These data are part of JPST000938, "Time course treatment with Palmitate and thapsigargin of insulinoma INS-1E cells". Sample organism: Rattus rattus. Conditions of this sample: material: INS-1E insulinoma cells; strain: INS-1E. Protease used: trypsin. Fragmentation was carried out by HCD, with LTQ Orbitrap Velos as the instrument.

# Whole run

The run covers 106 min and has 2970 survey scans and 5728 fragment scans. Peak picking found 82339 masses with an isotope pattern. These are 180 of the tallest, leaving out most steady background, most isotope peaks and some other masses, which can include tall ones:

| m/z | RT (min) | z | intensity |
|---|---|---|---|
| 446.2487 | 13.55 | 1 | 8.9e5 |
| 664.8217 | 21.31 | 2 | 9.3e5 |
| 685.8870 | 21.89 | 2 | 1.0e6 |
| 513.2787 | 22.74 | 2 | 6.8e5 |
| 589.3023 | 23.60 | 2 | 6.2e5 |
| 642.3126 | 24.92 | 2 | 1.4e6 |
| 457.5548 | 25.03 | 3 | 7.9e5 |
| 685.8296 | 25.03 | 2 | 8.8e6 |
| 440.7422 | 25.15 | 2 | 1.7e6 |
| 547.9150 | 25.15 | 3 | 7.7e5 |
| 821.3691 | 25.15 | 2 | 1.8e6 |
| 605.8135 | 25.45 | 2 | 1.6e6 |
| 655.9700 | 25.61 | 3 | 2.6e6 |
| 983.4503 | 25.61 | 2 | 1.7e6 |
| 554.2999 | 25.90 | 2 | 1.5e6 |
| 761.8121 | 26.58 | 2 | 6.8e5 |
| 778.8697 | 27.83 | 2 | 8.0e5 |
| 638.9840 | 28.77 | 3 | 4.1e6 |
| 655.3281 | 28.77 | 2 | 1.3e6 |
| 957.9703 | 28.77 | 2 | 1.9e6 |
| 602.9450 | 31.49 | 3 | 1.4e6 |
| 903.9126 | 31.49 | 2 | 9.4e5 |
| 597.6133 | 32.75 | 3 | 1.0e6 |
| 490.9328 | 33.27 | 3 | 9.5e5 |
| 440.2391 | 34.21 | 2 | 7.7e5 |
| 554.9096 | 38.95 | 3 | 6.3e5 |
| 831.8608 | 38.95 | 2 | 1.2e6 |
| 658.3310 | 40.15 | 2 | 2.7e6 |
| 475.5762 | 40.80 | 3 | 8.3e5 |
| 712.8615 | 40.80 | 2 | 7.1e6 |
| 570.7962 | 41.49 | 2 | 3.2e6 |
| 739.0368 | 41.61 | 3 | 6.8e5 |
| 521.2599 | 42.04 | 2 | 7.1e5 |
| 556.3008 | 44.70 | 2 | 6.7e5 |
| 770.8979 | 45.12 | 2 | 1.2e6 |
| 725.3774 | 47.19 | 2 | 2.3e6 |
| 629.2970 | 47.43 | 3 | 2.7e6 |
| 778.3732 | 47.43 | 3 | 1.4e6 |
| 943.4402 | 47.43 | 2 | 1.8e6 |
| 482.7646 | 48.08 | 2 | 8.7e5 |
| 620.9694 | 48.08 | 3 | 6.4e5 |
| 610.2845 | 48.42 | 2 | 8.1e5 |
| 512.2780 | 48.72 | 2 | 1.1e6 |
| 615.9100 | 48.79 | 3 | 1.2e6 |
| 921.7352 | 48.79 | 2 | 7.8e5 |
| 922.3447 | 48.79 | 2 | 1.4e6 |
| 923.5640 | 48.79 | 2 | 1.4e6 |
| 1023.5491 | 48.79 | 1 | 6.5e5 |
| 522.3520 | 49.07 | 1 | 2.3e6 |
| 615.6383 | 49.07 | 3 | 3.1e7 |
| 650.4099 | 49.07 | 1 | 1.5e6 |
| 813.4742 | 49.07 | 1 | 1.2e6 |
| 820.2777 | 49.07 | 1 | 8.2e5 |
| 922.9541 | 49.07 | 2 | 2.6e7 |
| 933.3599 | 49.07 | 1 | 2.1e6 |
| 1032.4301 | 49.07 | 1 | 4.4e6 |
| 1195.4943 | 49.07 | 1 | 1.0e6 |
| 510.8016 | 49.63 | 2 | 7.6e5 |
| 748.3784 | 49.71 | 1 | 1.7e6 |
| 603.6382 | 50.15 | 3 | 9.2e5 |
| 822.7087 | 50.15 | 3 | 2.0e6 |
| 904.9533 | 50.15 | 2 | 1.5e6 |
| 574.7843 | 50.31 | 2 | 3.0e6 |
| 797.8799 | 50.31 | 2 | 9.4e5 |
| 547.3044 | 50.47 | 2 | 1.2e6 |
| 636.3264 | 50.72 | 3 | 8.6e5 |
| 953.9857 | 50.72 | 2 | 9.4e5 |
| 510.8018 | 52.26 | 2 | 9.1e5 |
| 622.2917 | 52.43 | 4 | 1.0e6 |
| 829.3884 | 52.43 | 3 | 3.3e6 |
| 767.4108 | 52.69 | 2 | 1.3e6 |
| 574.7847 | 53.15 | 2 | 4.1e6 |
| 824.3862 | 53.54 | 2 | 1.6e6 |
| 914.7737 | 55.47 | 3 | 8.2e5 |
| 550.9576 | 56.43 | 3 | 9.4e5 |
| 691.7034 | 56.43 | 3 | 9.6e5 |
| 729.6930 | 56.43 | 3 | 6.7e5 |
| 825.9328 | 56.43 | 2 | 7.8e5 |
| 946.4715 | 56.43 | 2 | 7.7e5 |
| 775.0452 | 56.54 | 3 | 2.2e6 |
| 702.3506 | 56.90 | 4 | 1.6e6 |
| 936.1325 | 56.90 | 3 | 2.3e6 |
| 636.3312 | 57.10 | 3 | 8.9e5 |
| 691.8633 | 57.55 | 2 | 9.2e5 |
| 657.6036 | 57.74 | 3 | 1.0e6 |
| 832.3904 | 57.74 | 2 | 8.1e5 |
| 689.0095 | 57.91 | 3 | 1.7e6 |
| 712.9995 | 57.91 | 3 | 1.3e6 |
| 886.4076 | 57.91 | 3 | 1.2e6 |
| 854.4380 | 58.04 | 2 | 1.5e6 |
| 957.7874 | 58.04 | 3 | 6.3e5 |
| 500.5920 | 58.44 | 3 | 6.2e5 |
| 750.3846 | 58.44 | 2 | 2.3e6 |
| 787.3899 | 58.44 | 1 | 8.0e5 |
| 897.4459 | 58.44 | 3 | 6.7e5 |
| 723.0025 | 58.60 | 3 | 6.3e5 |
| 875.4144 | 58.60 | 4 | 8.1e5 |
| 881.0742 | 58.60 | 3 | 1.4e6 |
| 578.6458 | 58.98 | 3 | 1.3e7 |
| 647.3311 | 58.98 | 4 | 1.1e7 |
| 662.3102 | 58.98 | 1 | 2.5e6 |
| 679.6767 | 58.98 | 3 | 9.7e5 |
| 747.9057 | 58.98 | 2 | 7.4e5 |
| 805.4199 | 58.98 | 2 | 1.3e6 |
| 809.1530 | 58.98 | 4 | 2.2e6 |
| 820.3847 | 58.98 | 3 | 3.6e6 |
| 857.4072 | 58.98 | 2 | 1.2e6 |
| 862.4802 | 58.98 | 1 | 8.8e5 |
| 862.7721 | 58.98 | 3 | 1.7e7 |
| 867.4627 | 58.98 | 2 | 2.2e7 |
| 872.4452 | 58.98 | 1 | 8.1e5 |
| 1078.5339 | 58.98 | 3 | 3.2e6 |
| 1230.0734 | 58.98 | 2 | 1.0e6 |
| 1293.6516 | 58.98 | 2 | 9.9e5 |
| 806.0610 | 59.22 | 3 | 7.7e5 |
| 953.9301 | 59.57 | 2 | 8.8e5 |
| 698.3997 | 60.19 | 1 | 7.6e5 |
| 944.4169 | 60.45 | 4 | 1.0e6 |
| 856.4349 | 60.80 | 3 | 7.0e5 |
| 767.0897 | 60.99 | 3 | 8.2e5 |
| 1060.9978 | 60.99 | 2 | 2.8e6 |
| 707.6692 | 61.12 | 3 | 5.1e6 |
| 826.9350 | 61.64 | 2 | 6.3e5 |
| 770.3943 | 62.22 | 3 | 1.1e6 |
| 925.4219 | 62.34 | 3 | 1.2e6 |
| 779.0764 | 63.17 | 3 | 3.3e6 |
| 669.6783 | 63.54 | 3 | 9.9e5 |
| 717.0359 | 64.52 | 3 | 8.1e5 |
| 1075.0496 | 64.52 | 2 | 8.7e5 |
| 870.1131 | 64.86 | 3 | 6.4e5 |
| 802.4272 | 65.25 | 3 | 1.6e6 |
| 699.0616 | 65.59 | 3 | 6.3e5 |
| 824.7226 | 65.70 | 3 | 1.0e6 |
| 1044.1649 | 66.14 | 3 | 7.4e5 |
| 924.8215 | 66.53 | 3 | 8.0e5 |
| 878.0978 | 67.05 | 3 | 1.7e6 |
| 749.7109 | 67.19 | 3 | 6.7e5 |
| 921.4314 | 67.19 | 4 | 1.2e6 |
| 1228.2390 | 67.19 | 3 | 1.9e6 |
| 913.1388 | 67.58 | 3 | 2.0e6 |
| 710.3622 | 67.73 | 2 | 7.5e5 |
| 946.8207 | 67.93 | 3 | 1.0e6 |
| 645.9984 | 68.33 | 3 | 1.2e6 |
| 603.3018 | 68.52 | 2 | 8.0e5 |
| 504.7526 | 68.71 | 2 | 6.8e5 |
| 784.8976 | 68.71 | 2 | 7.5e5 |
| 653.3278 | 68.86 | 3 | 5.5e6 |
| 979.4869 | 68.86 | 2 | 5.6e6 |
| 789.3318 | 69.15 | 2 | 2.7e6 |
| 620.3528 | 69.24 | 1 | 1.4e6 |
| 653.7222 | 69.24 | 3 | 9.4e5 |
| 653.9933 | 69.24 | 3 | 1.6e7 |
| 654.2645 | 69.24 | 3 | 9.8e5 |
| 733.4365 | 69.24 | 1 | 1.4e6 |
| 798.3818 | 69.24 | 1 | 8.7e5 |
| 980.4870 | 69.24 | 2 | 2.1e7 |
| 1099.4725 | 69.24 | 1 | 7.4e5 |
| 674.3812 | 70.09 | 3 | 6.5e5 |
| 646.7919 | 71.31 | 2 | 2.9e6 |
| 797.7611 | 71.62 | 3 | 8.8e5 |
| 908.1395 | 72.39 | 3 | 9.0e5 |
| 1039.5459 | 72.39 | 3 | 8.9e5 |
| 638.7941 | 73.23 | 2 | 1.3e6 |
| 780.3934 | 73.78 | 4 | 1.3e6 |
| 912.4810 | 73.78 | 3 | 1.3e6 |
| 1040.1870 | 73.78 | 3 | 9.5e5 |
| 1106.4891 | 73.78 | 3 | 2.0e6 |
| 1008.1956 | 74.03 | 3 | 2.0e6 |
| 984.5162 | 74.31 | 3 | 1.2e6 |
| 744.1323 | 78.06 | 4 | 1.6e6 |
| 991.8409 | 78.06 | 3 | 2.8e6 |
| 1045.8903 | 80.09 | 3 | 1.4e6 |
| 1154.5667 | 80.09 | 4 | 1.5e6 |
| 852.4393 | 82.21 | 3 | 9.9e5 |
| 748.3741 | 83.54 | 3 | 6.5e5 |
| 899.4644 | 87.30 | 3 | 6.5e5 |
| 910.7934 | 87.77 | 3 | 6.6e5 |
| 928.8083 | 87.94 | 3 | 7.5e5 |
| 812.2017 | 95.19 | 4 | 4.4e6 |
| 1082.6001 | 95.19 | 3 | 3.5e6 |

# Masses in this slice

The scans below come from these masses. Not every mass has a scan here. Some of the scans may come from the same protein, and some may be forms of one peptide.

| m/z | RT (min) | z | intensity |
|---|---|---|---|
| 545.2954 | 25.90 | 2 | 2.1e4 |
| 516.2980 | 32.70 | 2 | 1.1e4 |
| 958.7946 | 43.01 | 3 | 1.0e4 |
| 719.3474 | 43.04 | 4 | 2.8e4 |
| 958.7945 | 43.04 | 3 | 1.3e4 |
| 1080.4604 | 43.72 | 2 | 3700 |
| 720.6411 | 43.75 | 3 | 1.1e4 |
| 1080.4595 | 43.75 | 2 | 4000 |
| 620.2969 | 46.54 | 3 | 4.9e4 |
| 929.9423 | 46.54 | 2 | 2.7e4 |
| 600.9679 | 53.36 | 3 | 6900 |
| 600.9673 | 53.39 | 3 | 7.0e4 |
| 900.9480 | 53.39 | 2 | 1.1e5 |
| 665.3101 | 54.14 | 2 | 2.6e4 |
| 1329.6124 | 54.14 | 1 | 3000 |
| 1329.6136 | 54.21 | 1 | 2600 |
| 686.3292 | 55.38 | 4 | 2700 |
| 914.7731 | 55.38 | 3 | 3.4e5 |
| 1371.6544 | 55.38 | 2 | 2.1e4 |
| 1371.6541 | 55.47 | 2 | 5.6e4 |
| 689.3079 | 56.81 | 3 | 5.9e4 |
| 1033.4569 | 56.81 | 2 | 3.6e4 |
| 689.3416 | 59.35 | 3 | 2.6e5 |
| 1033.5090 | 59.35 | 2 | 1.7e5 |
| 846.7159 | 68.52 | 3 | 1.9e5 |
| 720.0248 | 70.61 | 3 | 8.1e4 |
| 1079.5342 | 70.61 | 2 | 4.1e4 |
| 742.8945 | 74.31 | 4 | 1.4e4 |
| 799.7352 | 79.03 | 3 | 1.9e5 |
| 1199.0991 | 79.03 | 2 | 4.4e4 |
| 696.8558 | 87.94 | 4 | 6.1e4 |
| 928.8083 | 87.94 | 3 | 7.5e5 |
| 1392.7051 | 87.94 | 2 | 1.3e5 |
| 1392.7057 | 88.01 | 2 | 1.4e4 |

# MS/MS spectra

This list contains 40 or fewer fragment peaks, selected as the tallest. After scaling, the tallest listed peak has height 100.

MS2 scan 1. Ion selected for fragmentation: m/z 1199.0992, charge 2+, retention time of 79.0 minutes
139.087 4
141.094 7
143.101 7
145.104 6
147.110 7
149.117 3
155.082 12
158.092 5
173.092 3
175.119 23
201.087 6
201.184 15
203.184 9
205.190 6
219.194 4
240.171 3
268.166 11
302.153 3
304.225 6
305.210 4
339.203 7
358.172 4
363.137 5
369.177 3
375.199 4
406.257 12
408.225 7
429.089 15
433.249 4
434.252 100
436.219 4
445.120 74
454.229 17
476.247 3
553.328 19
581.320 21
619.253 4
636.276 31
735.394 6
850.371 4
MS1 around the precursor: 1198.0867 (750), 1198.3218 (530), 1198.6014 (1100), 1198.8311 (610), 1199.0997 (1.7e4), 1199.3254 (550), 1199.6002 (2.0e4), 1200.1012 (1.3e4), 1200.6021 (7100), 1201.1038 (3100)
Sequence: (itraq8)-EFPGLADVTIAEVDC(cam)TAER (90%)
Labelled peaks: {"internal PG": 155.082, "y(1)-17": 158.092, "internal TA": 173.092, "y(1)": 175.119, "internal AE": 201.087, "internal PGL": 268.166, "internal FPG": 302.153, "tag ion": 305.210, "internal PGLA": 339.203, "y(3)-17": 358.172, "y(3)": 375.199, "a(1)": 406.257, "b(1)": 434.252, "internal PGLAD": 454.229, "y(4)": 476.247, "a(2)": 553.328, "b(2)": 581.320, "y(5)-17": 619.253, "y(5)": 636.276, "b(4)": 735.394, "y(7)": 850.371}

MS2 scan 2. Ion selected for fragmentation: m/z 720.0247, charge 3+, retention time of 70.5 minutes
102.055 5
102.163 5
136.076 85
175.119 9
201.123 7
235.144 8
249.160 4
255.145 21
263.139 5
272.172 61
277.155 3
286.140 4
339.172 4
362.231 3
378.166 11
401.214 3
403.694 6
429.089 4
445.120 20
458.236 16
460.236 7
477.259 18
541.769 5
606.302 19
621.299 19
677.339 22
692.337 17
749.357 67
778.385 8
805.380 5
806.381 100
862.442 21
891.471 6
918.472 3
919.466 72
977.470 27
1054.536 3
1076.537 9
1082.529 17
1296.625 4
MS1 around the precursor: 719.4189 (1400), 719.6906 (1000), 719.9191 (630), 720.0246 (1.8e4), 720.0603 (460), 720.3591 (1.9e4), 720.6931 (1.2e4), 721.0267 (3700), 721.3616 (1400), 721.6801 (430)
Sequence: (itraq8)-GDEAELYVDIGAYGEPR (99%)
Labelled peaks: {"imm. E": 102.055, "imm. Y": 136.076, "y(1)": 175.119, "internal YV-28": 235.144, "internal LY-28": 249.160, "y(2)-17": 255.145, "internal YV": 263.139, "y(2)": 272.172, "internal LY": 277.155, "internal DIG": 286.140, "b(1)": 362.231, "internal YVD": 378.166, "y(3)": 401.214, "y(4)": 458.236, "b(2)": 477.259, "b(3)": 606.302, "y(5)": 621.299, "b(4)": 677.339, "y(6)": 692.337, "y(7)": 749.357, "a(5)": 778.385, "b(5)": 806.381, "y(8)": 862.442, "a(6)": 891.471, "b(6)": 919.466, "y(9)": 977.470, "a(7)": 1054.536, "y(10)": 1076.537, "b(7)": 1082.529, "b(9)": 1296.625}

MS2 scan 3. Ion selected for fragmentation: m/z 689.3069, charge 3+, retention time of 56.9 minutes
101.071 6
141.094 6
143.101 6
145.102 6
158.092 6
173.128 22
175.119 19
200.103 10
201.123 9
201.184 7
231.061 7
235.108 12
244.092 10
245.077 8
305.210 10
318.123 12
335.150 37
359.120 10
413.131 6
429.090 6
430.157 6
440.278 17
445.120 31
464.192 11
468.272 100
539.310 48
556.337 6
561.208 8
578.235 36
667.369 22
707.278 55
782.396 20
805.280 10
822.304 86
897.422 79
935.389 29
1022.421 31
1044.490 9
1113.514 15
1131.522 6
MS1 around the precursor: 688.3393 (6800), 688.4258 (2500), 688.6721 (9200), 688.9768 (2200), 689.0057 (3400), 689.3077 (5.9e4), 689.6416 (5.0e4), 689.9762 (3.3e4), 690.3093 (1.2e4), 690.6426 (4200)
Sequence: (itraq8)-YAQDDFSLDENEC(cam)R (99%)
Labelled peaks: {"imm. Q": 101.071, "y(1)-17": 158.092, "internal SL-28": 173.128, "y(1)": 175.119, "internal AQ": 200.103, "internal SL": 201.123, "internal DD": 231.061, "internal FS": 235.108, "internal QD": 244.092, "internal DE": 245.077, "tag ion": 305.210, "y(2)-17": 318.123, "y(2)": 335.150, "internal QDD": 359.120, "internal AQDD": 430.157, "a(1)": 440.278, "y(3)": 464.192, "b(1)": 468.272, "b(2)": 539.310, "y(4)-17": 561.208, "y(4)": 578.235, "b(3)": 667.369, "y(5)": 707.278, "b(4)": 782.396, "y(6)-17": 805.280, "y(6)": 822.304, "b(5)": 897.422, "y(7)": 935.389, "y(8)": 1022.421, "b(6)": 1044.490, "b(7)-18": 1113.514, "b(7)": 1131.522}

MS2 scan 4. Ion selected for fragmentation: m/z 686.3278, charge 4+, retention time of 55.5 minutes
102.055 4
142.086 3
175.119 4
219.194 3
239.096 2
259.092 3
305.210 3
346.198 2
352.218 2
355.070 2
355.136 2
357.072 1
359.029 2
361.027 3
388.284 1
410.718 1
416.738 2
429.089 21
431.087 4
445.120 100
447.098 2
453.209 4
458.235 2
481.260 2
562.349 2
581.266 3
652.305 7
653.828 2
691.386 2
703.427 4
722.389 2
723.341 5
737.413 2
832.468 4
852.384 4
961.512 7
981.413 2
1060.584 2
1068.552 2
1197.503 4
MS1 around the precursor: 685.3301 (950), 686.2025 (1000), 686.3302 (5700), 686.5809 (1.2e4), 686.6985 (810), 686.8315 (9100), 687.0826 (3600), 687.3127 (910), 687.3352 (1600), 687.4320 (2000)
Sequence: (ac)-VEK(itraq8)EEVSGGGGGISEEEAAQYDR (99%)
Labelled peaks: {"imm. E": 102.055, "b(1)": 142.086, "y(1)": 175.119, "tag ion": 305.210, "b(3)^2+": 352.218, "b(4)^2+": 416.738, "y(3)": 453.209, "b(5)^2+": 481.260, "y(4)": 581.266, "y(5)": 652.305, "internal EK(itraq8)E": 691.386, "b(3)": 703.427, "y(6)": 723.341, "b(4)": 832.468, "y(7)": 852.384, "b(5)": 961.512, "b(6)": 1060.584, "y(10)": 1197.503}

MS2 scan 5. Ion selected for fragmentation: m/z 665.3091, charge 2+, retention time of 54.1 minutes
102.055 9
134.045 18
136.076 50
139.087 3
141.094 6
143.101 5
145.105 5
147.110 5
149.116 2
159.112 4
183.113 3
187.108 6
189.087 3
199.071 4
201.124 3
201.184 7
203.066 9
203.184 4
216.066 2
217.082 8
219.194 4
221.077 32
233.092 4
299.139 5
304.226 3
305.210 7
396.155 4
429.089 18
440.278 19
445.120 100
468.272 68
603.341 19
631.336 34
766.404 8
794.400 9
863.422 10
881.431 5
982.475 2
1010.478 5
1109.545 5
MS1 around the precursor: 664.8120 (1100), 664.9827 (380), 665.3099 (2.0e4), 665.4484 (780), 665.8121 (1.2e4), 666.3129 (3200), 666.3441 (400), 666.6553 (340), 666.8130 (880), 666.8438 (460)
Sequence: (itraq8)-YYYSEVSD (99%)
Labelled peaks: {"imm. E": 102.055, "y(1)": 134.045, "imm. Y": 136.076, "internal VS-28": 159.112, "internal VS": 187.108, "internal SE-28": 189.087, "internal SE-18": 199.071, "y(2)-18": 203.066, "internal SE": 217.082, "y(2)": 221.077, "tag ion": 305.210, "a(1)": 440.278, "b(1)": 468.272, "a(2)": 603.341, "b(2)": 631.336, "a(3)": 766.404, "b(3)": 794.400, "b(4)-18": 863.422, "b(4)": 881.431, "a(5)": 982.475, "b(5)": 1010.478, "b(6)": 1109.545}

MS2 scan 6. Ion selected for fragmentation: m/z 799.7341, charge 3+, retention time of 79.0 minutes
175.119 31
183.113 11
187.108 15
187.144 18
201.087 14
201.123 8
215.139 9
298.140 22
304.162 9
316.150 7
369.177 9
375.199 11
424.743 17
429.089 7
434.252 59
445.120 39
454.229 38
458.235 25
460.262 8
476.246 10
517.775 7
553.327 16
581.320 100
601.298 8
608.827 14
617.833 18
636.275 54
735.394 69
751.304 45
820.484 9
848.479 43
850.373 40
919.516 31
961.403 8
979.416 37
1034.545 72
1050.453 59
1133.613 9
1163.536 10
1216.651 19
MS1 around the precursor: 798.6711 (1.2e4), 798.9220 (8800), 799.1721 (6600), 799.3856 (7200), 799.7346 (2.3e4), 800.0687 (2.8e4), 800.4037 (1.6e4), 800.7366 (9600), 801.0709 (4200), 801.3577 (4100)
Same neutral mass as scan 1, at another charge and at about the same time. The peaks in common include that scan's b(1), b(2), b(4), y(1), y(3), y(4), y(5) and y(7).
Sequence: (itraq8)-EFPGLADVTIAEVDC(cam)TAER (99%)
Labelled peaks: {"y(1)": 175.119, "internal VT-18": 183.113, "internal TI-28": 187.144, "internal AE": 201.087, "internal VT": 201.123, "internal TI": 215.139, "internal DVT-18": 298.140, "y(2)": 304.162, "internal DVT": 316.150, "y(3)": 375.199, "b(1)": 434.252, "internal PGLAD": 454.229, "y(4)-18": 458.235, "y(4)": 476.246, "a(2)": 553.327, "b(2)": 581.320, "y(5)": 636.275, "b(4)": 735.394, "y(6)": 751.304, "a(5)": 820.484, "b(5)": 848.479, "y(7)": 850.373, "b(6)": 919.516, "y(8)-18": 961.403, "y(8)": 979.416, "b(7)": 1034.545, "y(9)": 1050.453, "b(8)": 1133.613, "y(10)": 1163.536, "b(9)-18": 1216.651}

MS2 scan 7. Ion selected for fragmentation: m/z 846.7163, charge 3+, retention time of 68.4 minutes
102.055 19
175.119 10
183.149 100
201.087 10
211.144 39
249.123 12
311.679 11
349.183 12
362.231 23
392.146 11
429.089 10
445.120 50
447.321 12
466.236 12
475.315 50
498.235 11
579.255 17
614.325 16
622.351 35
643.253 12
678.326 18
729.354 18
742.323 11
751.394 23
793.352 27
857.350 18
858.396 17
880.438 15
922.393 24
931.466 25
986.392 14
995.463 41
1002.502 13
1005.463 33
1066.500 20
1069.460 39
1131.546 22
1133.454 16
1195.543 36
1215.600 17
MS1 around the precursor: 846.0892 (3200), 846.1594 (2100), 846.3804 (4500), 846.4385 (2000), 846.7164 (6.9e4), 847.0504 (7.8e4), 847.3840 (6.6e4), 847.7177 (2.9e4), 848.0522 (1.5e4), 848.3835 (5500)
Sequence: (itraq8)-GLM(ox)EEDAEPIFEDVMM(diox)SSR (50%); (itraq8)-GLM(ox)EEDAEPIFEDVM(diox)MSSR (40%)
The peaks do not settle the modification site.
Labelled peaks under the best match: {"imm. E": 102.055, "y(1)": 175.119, "y(3)": 349.183, "b(1)": 362.231, "internal FED": 392.146, "a(2)": 447.321, "b(2)": 475.315, "b(3)": 622.351, "y(5)": 643.253, "y(6)": 742.323, "b(4)": 751.394, "y(7)": 857.350, "b(5)": 880.438, "b(6)-64": 931.466, "y(8)": 986.392, "b(6)": 995.463, "b(7)-64": 1002.502, "b(7)": 1066.500, "b(8)-64": 1131.546, "y(9)": 1133.454, "b(8)": 1195.543}

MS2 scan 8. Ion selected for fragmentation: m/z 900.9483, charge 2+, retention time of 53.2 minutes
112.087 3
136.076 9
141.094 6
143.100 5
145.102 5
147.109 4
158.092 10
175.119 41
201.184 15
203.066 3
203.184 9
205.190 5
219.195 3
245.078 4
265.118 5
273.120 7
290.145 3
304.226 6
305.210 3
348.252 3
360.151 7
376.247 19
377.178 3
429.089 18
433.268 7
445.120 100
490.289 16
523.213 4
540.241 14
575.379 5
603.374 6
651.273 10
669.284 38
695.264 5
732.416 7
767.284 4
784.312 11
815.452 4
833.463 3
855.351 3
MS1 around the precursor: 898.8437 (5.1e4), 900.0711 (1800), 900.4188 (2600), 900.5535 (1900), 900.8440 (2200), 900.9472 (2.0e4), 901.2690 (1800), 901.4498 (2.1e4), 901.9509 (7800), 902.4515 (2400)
Sequence: (itraq8)-AGGIETIAN(deam)EYSDR (99%)
Labelled peaks: {"imm. R-17": 112.087, "imm. Y": 136.076, "y(1)-17": 158.092, "y(1)": 175.119, "internal SD": 203.066, "internal N(deam)E": 245.078, "y(2)-17": 273.120, "y(2)": 290.145, "tag ion": 305.210, "a(1)": 348.252, "y(3)-17": 360.151, "b(1)": 376.247, "y(3)": 377.178, "b(2)": 433.268, "b(3)": 490.289, "y(4)-17": 523.213, "y(4)": 540.241, "a(4)": 575.379, "b(4)": 603.374, "y(5)-18": 651.273, "y(5)": 669.284, "b(5)": 732.416, "y(6)-17": 767.284, "y(6)": 784.312, "b(6)-18": 815.452, "b(6)": 833.463, "y(7)": 855.351}

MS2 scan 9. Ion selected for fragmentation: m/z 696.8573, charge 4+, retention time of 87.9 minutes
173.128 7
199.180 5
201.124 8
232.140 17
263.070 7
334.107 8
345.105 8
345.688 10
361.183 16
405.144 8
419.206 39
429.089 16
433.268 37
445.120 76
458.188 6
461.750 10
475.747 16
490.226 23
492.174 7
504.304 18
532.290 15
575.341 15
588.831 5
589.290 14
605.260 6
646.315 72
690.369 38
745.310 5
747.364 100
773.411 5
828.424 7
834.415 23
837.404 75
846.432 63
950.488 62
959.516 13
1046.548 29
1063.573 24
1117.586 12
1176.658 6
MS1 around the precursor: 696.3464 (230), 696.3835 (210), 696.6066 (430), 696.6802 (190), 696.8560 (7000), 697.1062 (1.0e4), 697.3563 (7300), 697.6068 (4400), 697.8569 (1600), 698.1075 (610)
Sequence: (itraq8)-QAADM(ox)ILLDDNFASIVTGVEEGR (99%)
Labelled peaks: {"internal SI-28": 173.128, "internal SI": 201.124, "y(2)": 232.140, "internal DM(ox)": 263.070, "internal ADM(ox)": 334.107, "internal DDN": 345.105, "y(3)": 361.183, "internal AADM(ox)": 405.144, "b(1)": 433.268, "internal LDDN": 458.188, "y(4)": 490.226, "internal DDNF": 492.174, "b(2)": 504.304, "b(3)": 575.341, "y(5)": 589.290, "y(6)": 646.315, "b(4)": 690.369, "y(7)": 747.364, "b(5)-64": 773.411, "y(8)-18": 828.424, "b(5)": 837.404, "y(8)": 846.432, "b(6)": 950.488, "y(9)": 959.516, "y(10)": 1046.548, "b(7)": 1063.573, "y(11)": 1117.586, "b(8)": 1176.658}

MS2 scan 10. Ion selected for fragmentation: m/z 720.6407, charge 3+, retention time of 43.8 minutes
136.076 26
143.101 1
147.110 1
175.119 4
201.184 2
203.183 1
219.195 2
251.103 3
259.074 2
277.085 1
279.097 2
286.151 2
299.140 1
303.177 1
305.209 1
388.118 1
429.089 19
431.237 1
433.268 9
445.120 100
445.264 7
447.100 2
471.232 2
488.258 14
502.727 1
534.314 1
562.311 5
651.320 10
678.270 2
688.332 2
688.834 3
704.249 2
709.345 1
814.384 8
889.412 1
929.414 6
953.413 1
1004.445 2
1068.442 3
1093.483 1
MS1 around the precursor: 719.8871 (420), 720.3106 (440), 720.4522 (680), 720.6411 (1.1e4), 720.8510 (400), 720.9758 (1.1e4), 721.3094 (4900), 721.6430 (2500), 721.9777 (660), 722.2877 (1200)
Sequence: (itraq8)-QEM(ox)EDDYDYYGQQR (99%)
Labelled peaks: {"imm. Y": 136.076, "y(1)": 175.119, "y(2)-17": 286.151, "y(2)": 303.177, "tag ion": 305.209, "y(3)": 431.237, "b(1)": 433.268, "y(4)-17": 471.232, "y(4)": 488.258, "a(2)": 534.314, "b(2)": 562.311, "y(5)": 651.320, "b(3)": 709.345, "y(6)": 814.384, "b(5)-64": 889.412, "y(7)": 929.414, "b(5)": 953.413, "b(6)-64": 1004.445, "b(6)": 1068.442}

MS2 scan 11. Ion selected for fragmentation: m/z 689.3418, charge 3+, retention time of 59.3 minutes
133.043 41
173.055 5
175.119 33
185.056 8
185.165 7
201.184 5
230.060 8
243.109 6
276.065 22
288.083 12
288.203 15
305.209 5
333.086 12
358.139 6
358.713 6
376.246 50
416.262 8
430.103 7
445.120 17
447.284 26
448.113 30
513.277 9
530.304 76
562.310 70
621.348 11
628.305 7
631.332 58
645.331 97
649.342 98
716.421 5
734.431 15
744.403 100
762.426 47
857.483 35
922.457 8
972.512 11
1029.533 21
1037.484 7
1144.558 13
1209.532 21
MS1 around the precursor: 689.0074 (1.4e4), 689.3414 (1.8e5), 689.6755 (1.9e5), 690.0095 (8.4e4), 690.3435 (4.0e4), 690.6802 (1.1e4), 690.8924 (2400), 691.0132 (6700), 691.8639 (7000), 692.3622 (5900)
Sequence: (itraq8)-AADSIC(cam)DGDLVDNQIR (99%)
Labelled peaks: {"imm. C(cam)": 133.043, "internal DG": 173.055, "y(1)": 175.119, "internal NQ": 243.109, "internal C(cam)D": 276.065, "internal DGD": 288.083, "y(2)": 288.203, "tag ion": 305.209, "internal C(cam)DG": 333.086, "internal DNQ": 358.139, "b(1)": 376.246, "y(3)": 416.262, "b(2)": 447.284, "internal C(cam)DGD": 448.113, "y(4)-17": 513.277, "y(4)": 530.304, "b(3)": 562.310, "a(4)": 621.348, "y(5)-17": 628.305, "b(4)-18": 631.332, "y(5)": 645.331, "b(4)": 649.342, "a(5)": 734.431, "y(6)": 744.403, "b(5)": 762.426, "y(7)": 857.483, "b(6)": 922.457, "y(8)": 972.512, "y(9)": 1029.533, "b(7)": 1037.484, "y(10)": 1144.558, "b(9)": 1209.532}

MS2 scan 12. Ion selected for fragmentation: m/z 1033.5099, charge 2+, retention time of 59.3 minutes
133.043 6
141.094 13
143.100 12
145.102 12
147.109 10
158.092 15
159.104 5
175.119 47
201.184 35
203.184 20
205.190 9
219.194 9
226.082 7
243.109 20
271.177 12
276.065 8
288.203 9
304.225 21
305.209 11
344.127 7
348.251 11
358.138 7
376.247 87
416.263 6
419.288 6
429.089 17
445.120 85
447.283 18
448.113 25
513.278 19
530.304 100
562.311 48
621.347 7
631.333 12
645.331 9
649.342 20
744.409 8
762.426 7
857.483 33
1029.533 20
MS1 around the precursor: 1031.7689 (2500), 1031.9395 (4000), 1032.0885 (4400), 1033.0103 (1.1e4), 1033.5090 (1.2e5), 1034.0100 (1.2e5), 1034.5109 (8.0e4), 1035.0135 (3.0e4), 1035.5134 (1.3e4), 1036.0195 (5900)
Same neutral mass as scan 11, at another charge and at about the same time. Recurring here: that scan's y(1), y(2), y(3), y(4), y(5), y(6), y(7) and y(9).
Sequence: (itraq8)-AADSIC(cam)DGDLVDNQIR (99%)
Labelled peaks: {"imm. C(cam)": 133.043, "y(1)-17": 158.092, "y(1)": 175.119, "internal NQ": 243.109, "y(2)-17": 271.177, "internal C(cam)D": 276.065, "y(2)": 288.203, "tag ion": 305.209, "a(1)": 348.251, "internal DNQ": 358.138, "b(1)": 376.247, "y(3)": 416.263, "a(2)": 419.288, "b(2)": 447.283, "internal C(cam)DGD": 448.113, "y(4)-17": 513.278, "y(4)": 530.304, "b(3)": 562.311, "a(4)": 621.347, "b(4)-18": 631.333, "y(5)": 645.331, "b(4)": 649.342, "y(6)": 744.409, "b(5)": 762.426, "y(7)": 857.483, "y(9)": 1029.533}

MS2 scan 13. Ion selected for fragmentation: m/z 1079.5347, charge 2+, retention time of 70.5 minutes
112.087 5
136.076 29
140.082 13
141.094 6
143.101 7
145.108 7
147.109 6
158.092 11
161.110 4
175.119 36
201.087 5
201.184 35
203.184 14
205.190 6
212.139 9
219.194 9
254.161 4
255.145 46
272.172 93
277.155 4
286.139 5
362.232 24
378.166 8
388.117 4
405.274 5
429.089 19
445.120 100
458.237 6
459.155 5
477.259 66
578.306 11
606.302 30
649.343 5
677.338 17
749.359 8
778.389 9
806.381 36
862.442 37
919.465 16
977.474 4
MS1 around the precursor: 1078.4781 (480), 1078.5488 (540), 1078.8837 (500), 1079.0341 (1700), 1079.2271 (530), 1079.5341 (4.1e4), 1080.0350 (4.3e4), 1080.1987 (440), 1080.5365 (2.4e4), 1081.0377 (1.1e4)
Same neutral mass as scan 2, in a different charge state and at about the same time. The peaks in common include that scan's b(5), b(6), y(1), y(2), y(4), y(7), y(8) and y(9).
Sequence: (itraq8)-GDEAELYVDIGAYGEPR (99%)
Labelled peaks: {"imm. R-17": 112.087, "imm. Y": 136.076, "y(1)-17": 158.092, "y(1)": 175.119, "internal EA": 201.087, "y(2)-18": 254.161, "y(2)-17": 255.145, "y(2)": 272.172, "internal LY": 277.155, "internal DIG": 286.139, "b(1)": 362.232, "internal YVD": 378.166, "y(4)": 458.237, "b(2)": 477.259, "a(3)": 578.306, "b(3)": 606.302, "a(4)": 649.343, "b(4)": 677.338, "y(7)": 749.359, "a(5)": 778.389, "b(5)": 806.381, "y(8)": 862.442, "b(6)": 919.465, "y(9)": 977.474}

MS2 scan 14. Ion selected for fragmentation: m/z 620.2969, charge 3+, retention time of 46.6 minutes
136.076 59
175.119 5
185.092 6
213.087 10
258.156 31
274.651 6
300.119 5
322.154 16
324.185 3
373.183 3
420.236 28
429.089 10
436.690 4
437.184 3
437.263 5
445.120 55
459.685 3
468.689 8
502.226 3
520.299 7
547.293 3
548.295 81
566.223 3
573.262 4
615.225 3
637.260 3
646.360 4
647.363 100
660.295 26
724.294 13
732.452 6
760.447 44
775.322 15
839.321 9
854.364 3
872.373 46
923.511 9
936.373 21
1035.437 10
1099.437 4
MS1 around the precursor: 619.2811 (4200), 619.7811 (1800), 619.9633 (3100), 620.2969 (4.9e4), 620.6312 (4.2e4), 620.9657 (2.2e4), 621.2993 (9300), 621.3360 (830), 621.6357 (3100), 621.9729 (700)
Sequence: (itraq8)-DQVIYPDSAEDM(ox)R (99%)
Labelled peaks: {"imm. Y": 136.076, "y(1)": 175.119, "internal PD-28": 185.092, "internal PD": 213.087, "y(2)-64": 258.156, "internal PDS": 300.119, "y(2)": 322.154, "y(3)-64": 373.183, "b(1)": 420.236, "y(8)-64^2+": 436.690, "y(3)": 437.184, "y(8)-18^2+": 459.685, "y(8)^2+": 468.689, "y(4)-64": 502.226, "a(2)": 520.299, "b(2)": 548.295, "y(4)": 566.223, "y(5)-64": 573.262, "internal PDSAED": 615.225, "y(5)": 637.260, "b(3)": 647.363, "y(6)-64": 660.295, "y(6)": 724.294, "a(4)": 732.452, "b(4)": 760.447, "y(7)-64": 775.322, "y(7)": 839.321, "y(8)-64": 872.373, "b(5)": 923.511, "y(8)": 936.373, "y(9)-64": 1035.437, "y(9)": 1099.437}

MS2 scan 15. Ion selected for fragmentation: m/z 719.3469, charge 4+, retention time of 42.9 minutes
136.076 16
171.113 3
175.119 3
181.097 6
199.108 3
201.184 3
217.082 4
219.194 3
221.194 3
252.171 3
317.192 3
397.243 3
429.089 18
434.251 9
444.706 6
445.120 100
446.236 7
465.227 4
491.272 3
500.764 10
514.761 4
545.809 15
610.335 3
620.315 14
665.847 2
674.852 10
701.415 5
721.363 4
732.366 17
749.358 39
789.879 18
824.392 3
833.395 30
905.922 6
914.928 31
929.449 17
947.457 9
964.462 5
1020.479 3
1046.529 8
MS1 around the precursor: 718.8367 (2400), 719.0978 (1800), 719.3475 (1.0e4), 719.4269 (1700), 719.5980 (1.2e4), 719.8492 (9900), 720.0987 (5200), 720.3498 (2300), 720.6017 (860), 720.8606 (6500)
Sequence: (itraq8)-EGEEPTVYSDDEEPK(itraq8)DEAAR (99%)
Labelled peaks: {"imm. Y": 136.076, "internal PT-28": 171.113, "y(1)": 175.119, "internal PT-18": 181.097, "internal PT": 199.108, "y(3)": 317.192, "b(1)": 434.251, "y(4)": 446.236, "b(2)": 491.272, "y(7)^2+": 545.809, "y(8)^2+": 610.335, "b(3)": 620.315, "y(9)-18^2+": 665.847, "y(9)^2+": 674.852, "a(4)": 721.363, "y(10)^2+": 732.366, "b(4)": 749.358, "y(11)^2+": 789.879, "y(12)-18^2+": 824.392, "y(12)^2+": 833.395, "y(13)-18^2+": 905.922, "y(13)^2+": 914.928, "b(6)-18": 929.449, "b(6)": 947.457, "y(14)^2+": 964.462, "b(7)": 1046.529}

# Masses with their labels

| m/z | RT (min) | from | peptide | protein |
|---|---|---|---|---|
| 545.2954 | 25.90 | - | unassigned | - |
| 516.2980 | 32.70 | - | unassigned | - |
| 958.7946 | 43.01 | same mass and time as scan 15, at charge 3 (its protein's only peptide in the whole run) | (itraq8)-EGEEPTVYSDDEEPK(itraq8)DEAAR | Pgrmc1 (rests on one peptide) |
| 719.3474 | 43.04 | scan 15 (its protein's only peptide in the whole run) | (itraq8)-EGEEPTVYSDDEEPK(itraq8)DEAAR | Pgrmc1 (rests on one peptide) |
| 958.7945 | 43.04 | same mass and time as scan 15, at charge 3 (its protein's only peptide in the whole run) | (itraq8)-EGEEPTVYSDDEEPK(itraq8)DEAAR | Pgrmc1 (rests on one peptide) |
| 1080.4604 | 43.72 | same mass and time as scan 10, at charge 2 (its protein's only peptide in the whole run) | (itraq8)-QEM(ox)EDDYDYYGQQR | Zbtb20 (rests on one peptide) |
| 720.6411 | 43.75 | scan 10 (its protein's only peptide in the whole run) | (itraq8)-QEM(ox)EDDYDYYGQQR | Zbtb20 (rests on one peptide) |
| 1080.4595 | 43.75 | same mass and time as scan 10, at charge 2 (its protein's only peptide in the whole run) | (itraq8)-QEM(ox)EDDYDYYGQQR | Zbtb20 (rests on one peptide) |
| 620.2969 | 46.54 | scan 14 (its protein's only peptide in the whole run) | (itraq8)-DQVIYPDSAEDM(ox)R | Abcd1 (rests on one peptide) |
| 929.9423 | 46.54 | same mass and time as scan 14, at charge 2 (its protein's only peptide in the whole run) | (itraq8)-DQVIYPDSAEDM(ox)R | Abcd1 (rests on one peptide) |
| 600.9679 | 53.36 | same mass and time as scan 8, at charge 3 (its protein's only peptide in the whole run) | (itraq8)-AGGIETIAN(deam)EYSDR | Hspa4 (rests on one peptide) |
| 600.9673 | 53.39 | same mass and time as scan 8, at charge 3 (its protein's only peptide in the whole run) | (itraq8)-AGGIETIAN(deam)EYSDR | Hspa4 (rests on one peptide) |
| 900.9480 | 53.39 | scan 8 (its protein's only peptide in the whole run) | (itraq8)-AGGIETIAN(deam)EYSDR | Hspa4 (rests on one peptide) |
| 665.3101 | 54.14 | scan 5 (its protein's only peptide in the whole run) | (itraq8)-YYYSEVSD | Mif4gd (rests on one peptide) |
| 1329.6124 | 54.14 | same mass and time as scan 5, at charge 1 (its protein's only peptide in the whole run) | (itraq8)-YYYSEVSD | Mif4gd (rests on one peptide) |
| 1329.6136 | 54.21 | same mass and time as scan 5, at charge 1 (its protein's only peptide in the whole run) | (itraq8)-YYYSEVSD | Mif4gd (rests on one peptide) |
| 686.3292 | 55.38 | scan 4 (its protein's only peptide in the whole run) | (ac)-VEK(itraq8)EEVSGGGGGISEEEAAQYDR | Sae1 (rests on one peptide) |
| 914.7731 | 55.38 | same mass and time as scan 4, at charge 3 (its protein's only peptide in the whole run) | (ac)-VEK(itraq8)EEVSGGGGGISEEEAAQYDR | Sae1 (rests on one peptide) |
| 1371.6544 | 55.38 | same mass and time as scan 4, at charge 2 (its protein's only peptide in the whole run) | (ac)-VEK(itraq8)EEVSGGGGGISEEEAAQYDR | Sae1 (rests on one peptide) |
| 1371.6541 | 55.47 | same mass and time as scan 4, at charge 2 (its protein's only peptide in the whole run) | (ac)-VEK(itraq8)EEVSGGGGGISEEEAAQYDR | Sae1 (rests on one peptide) |
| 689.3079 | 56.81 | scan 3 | (itraq8)-YAQDDFSLDENEC(cam)R | Dcx |
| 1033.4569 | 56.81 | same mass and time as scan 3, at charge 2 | (itraq8)-YAQDDFSLDENEC(cam)R | Dcx |
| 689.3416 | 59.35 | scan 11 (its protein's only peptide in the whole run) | (itraq8)-AADSIC(cam)DGDLVDNQIR | Rfc1 (rests on one peptide) |
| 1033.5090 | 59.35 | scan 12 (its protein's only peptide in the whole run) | (itraq8)-AADSIC(cam)DGDLVDNQIR | Rfc1 (rests on one peptide) |
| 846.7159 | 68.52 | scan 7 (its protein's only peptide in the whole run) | (itraq8)-GLM(ox)EEDAEPIFEDVMM(diox)SSR (site uncertain) | Stag1 (rests on one peptide) |
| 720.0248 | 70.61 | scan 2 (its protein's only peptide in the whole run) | (itraq8)-GDEAELYVDIGAYGEPR | Dhcr24 (rests on one peptide) |
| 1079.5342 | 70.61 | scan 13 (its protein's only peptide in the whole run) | (itraq8)-GDEAELYVDIGAYGEPR | Dhcr24 (rests on one peptide) |
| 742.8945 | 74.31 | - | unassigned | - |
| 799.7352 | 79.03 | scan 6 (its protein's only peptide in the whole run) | (itraq8)-EFPGLADVTIAEVDC(cam)TAER | Txndc5 (rests on one peptide) |
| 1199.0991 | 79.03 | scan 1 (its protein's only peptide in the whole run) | (itraq8)-EFPGLADVTIAEVDC(cam)TAER | Txndc5 (rests on one peptide) |
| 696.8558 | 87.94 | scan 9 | (itraq8)-QAADM(ox)ILLDDNFASIVTGVEEGR | Atp1a1 (or a close relative) |
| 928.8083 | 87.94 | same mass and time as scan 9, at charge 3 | (itraq8)-QAADM(ox)ILLDDNFASIVTGVEEGR | Atp1a1 (or a close relative) |
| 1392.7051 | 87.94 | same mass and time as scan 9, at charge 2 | (itraq8)-QAADM(ox)ILLDDNFASIVTGVEEGR | Atp1a1 (or a close relative) |
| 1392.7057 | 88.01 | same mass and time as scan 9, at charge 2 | (itraq8)-QAADM(ox)ILLDDNFASIVTGVEEGR | Atp1a1 (or a close relative) |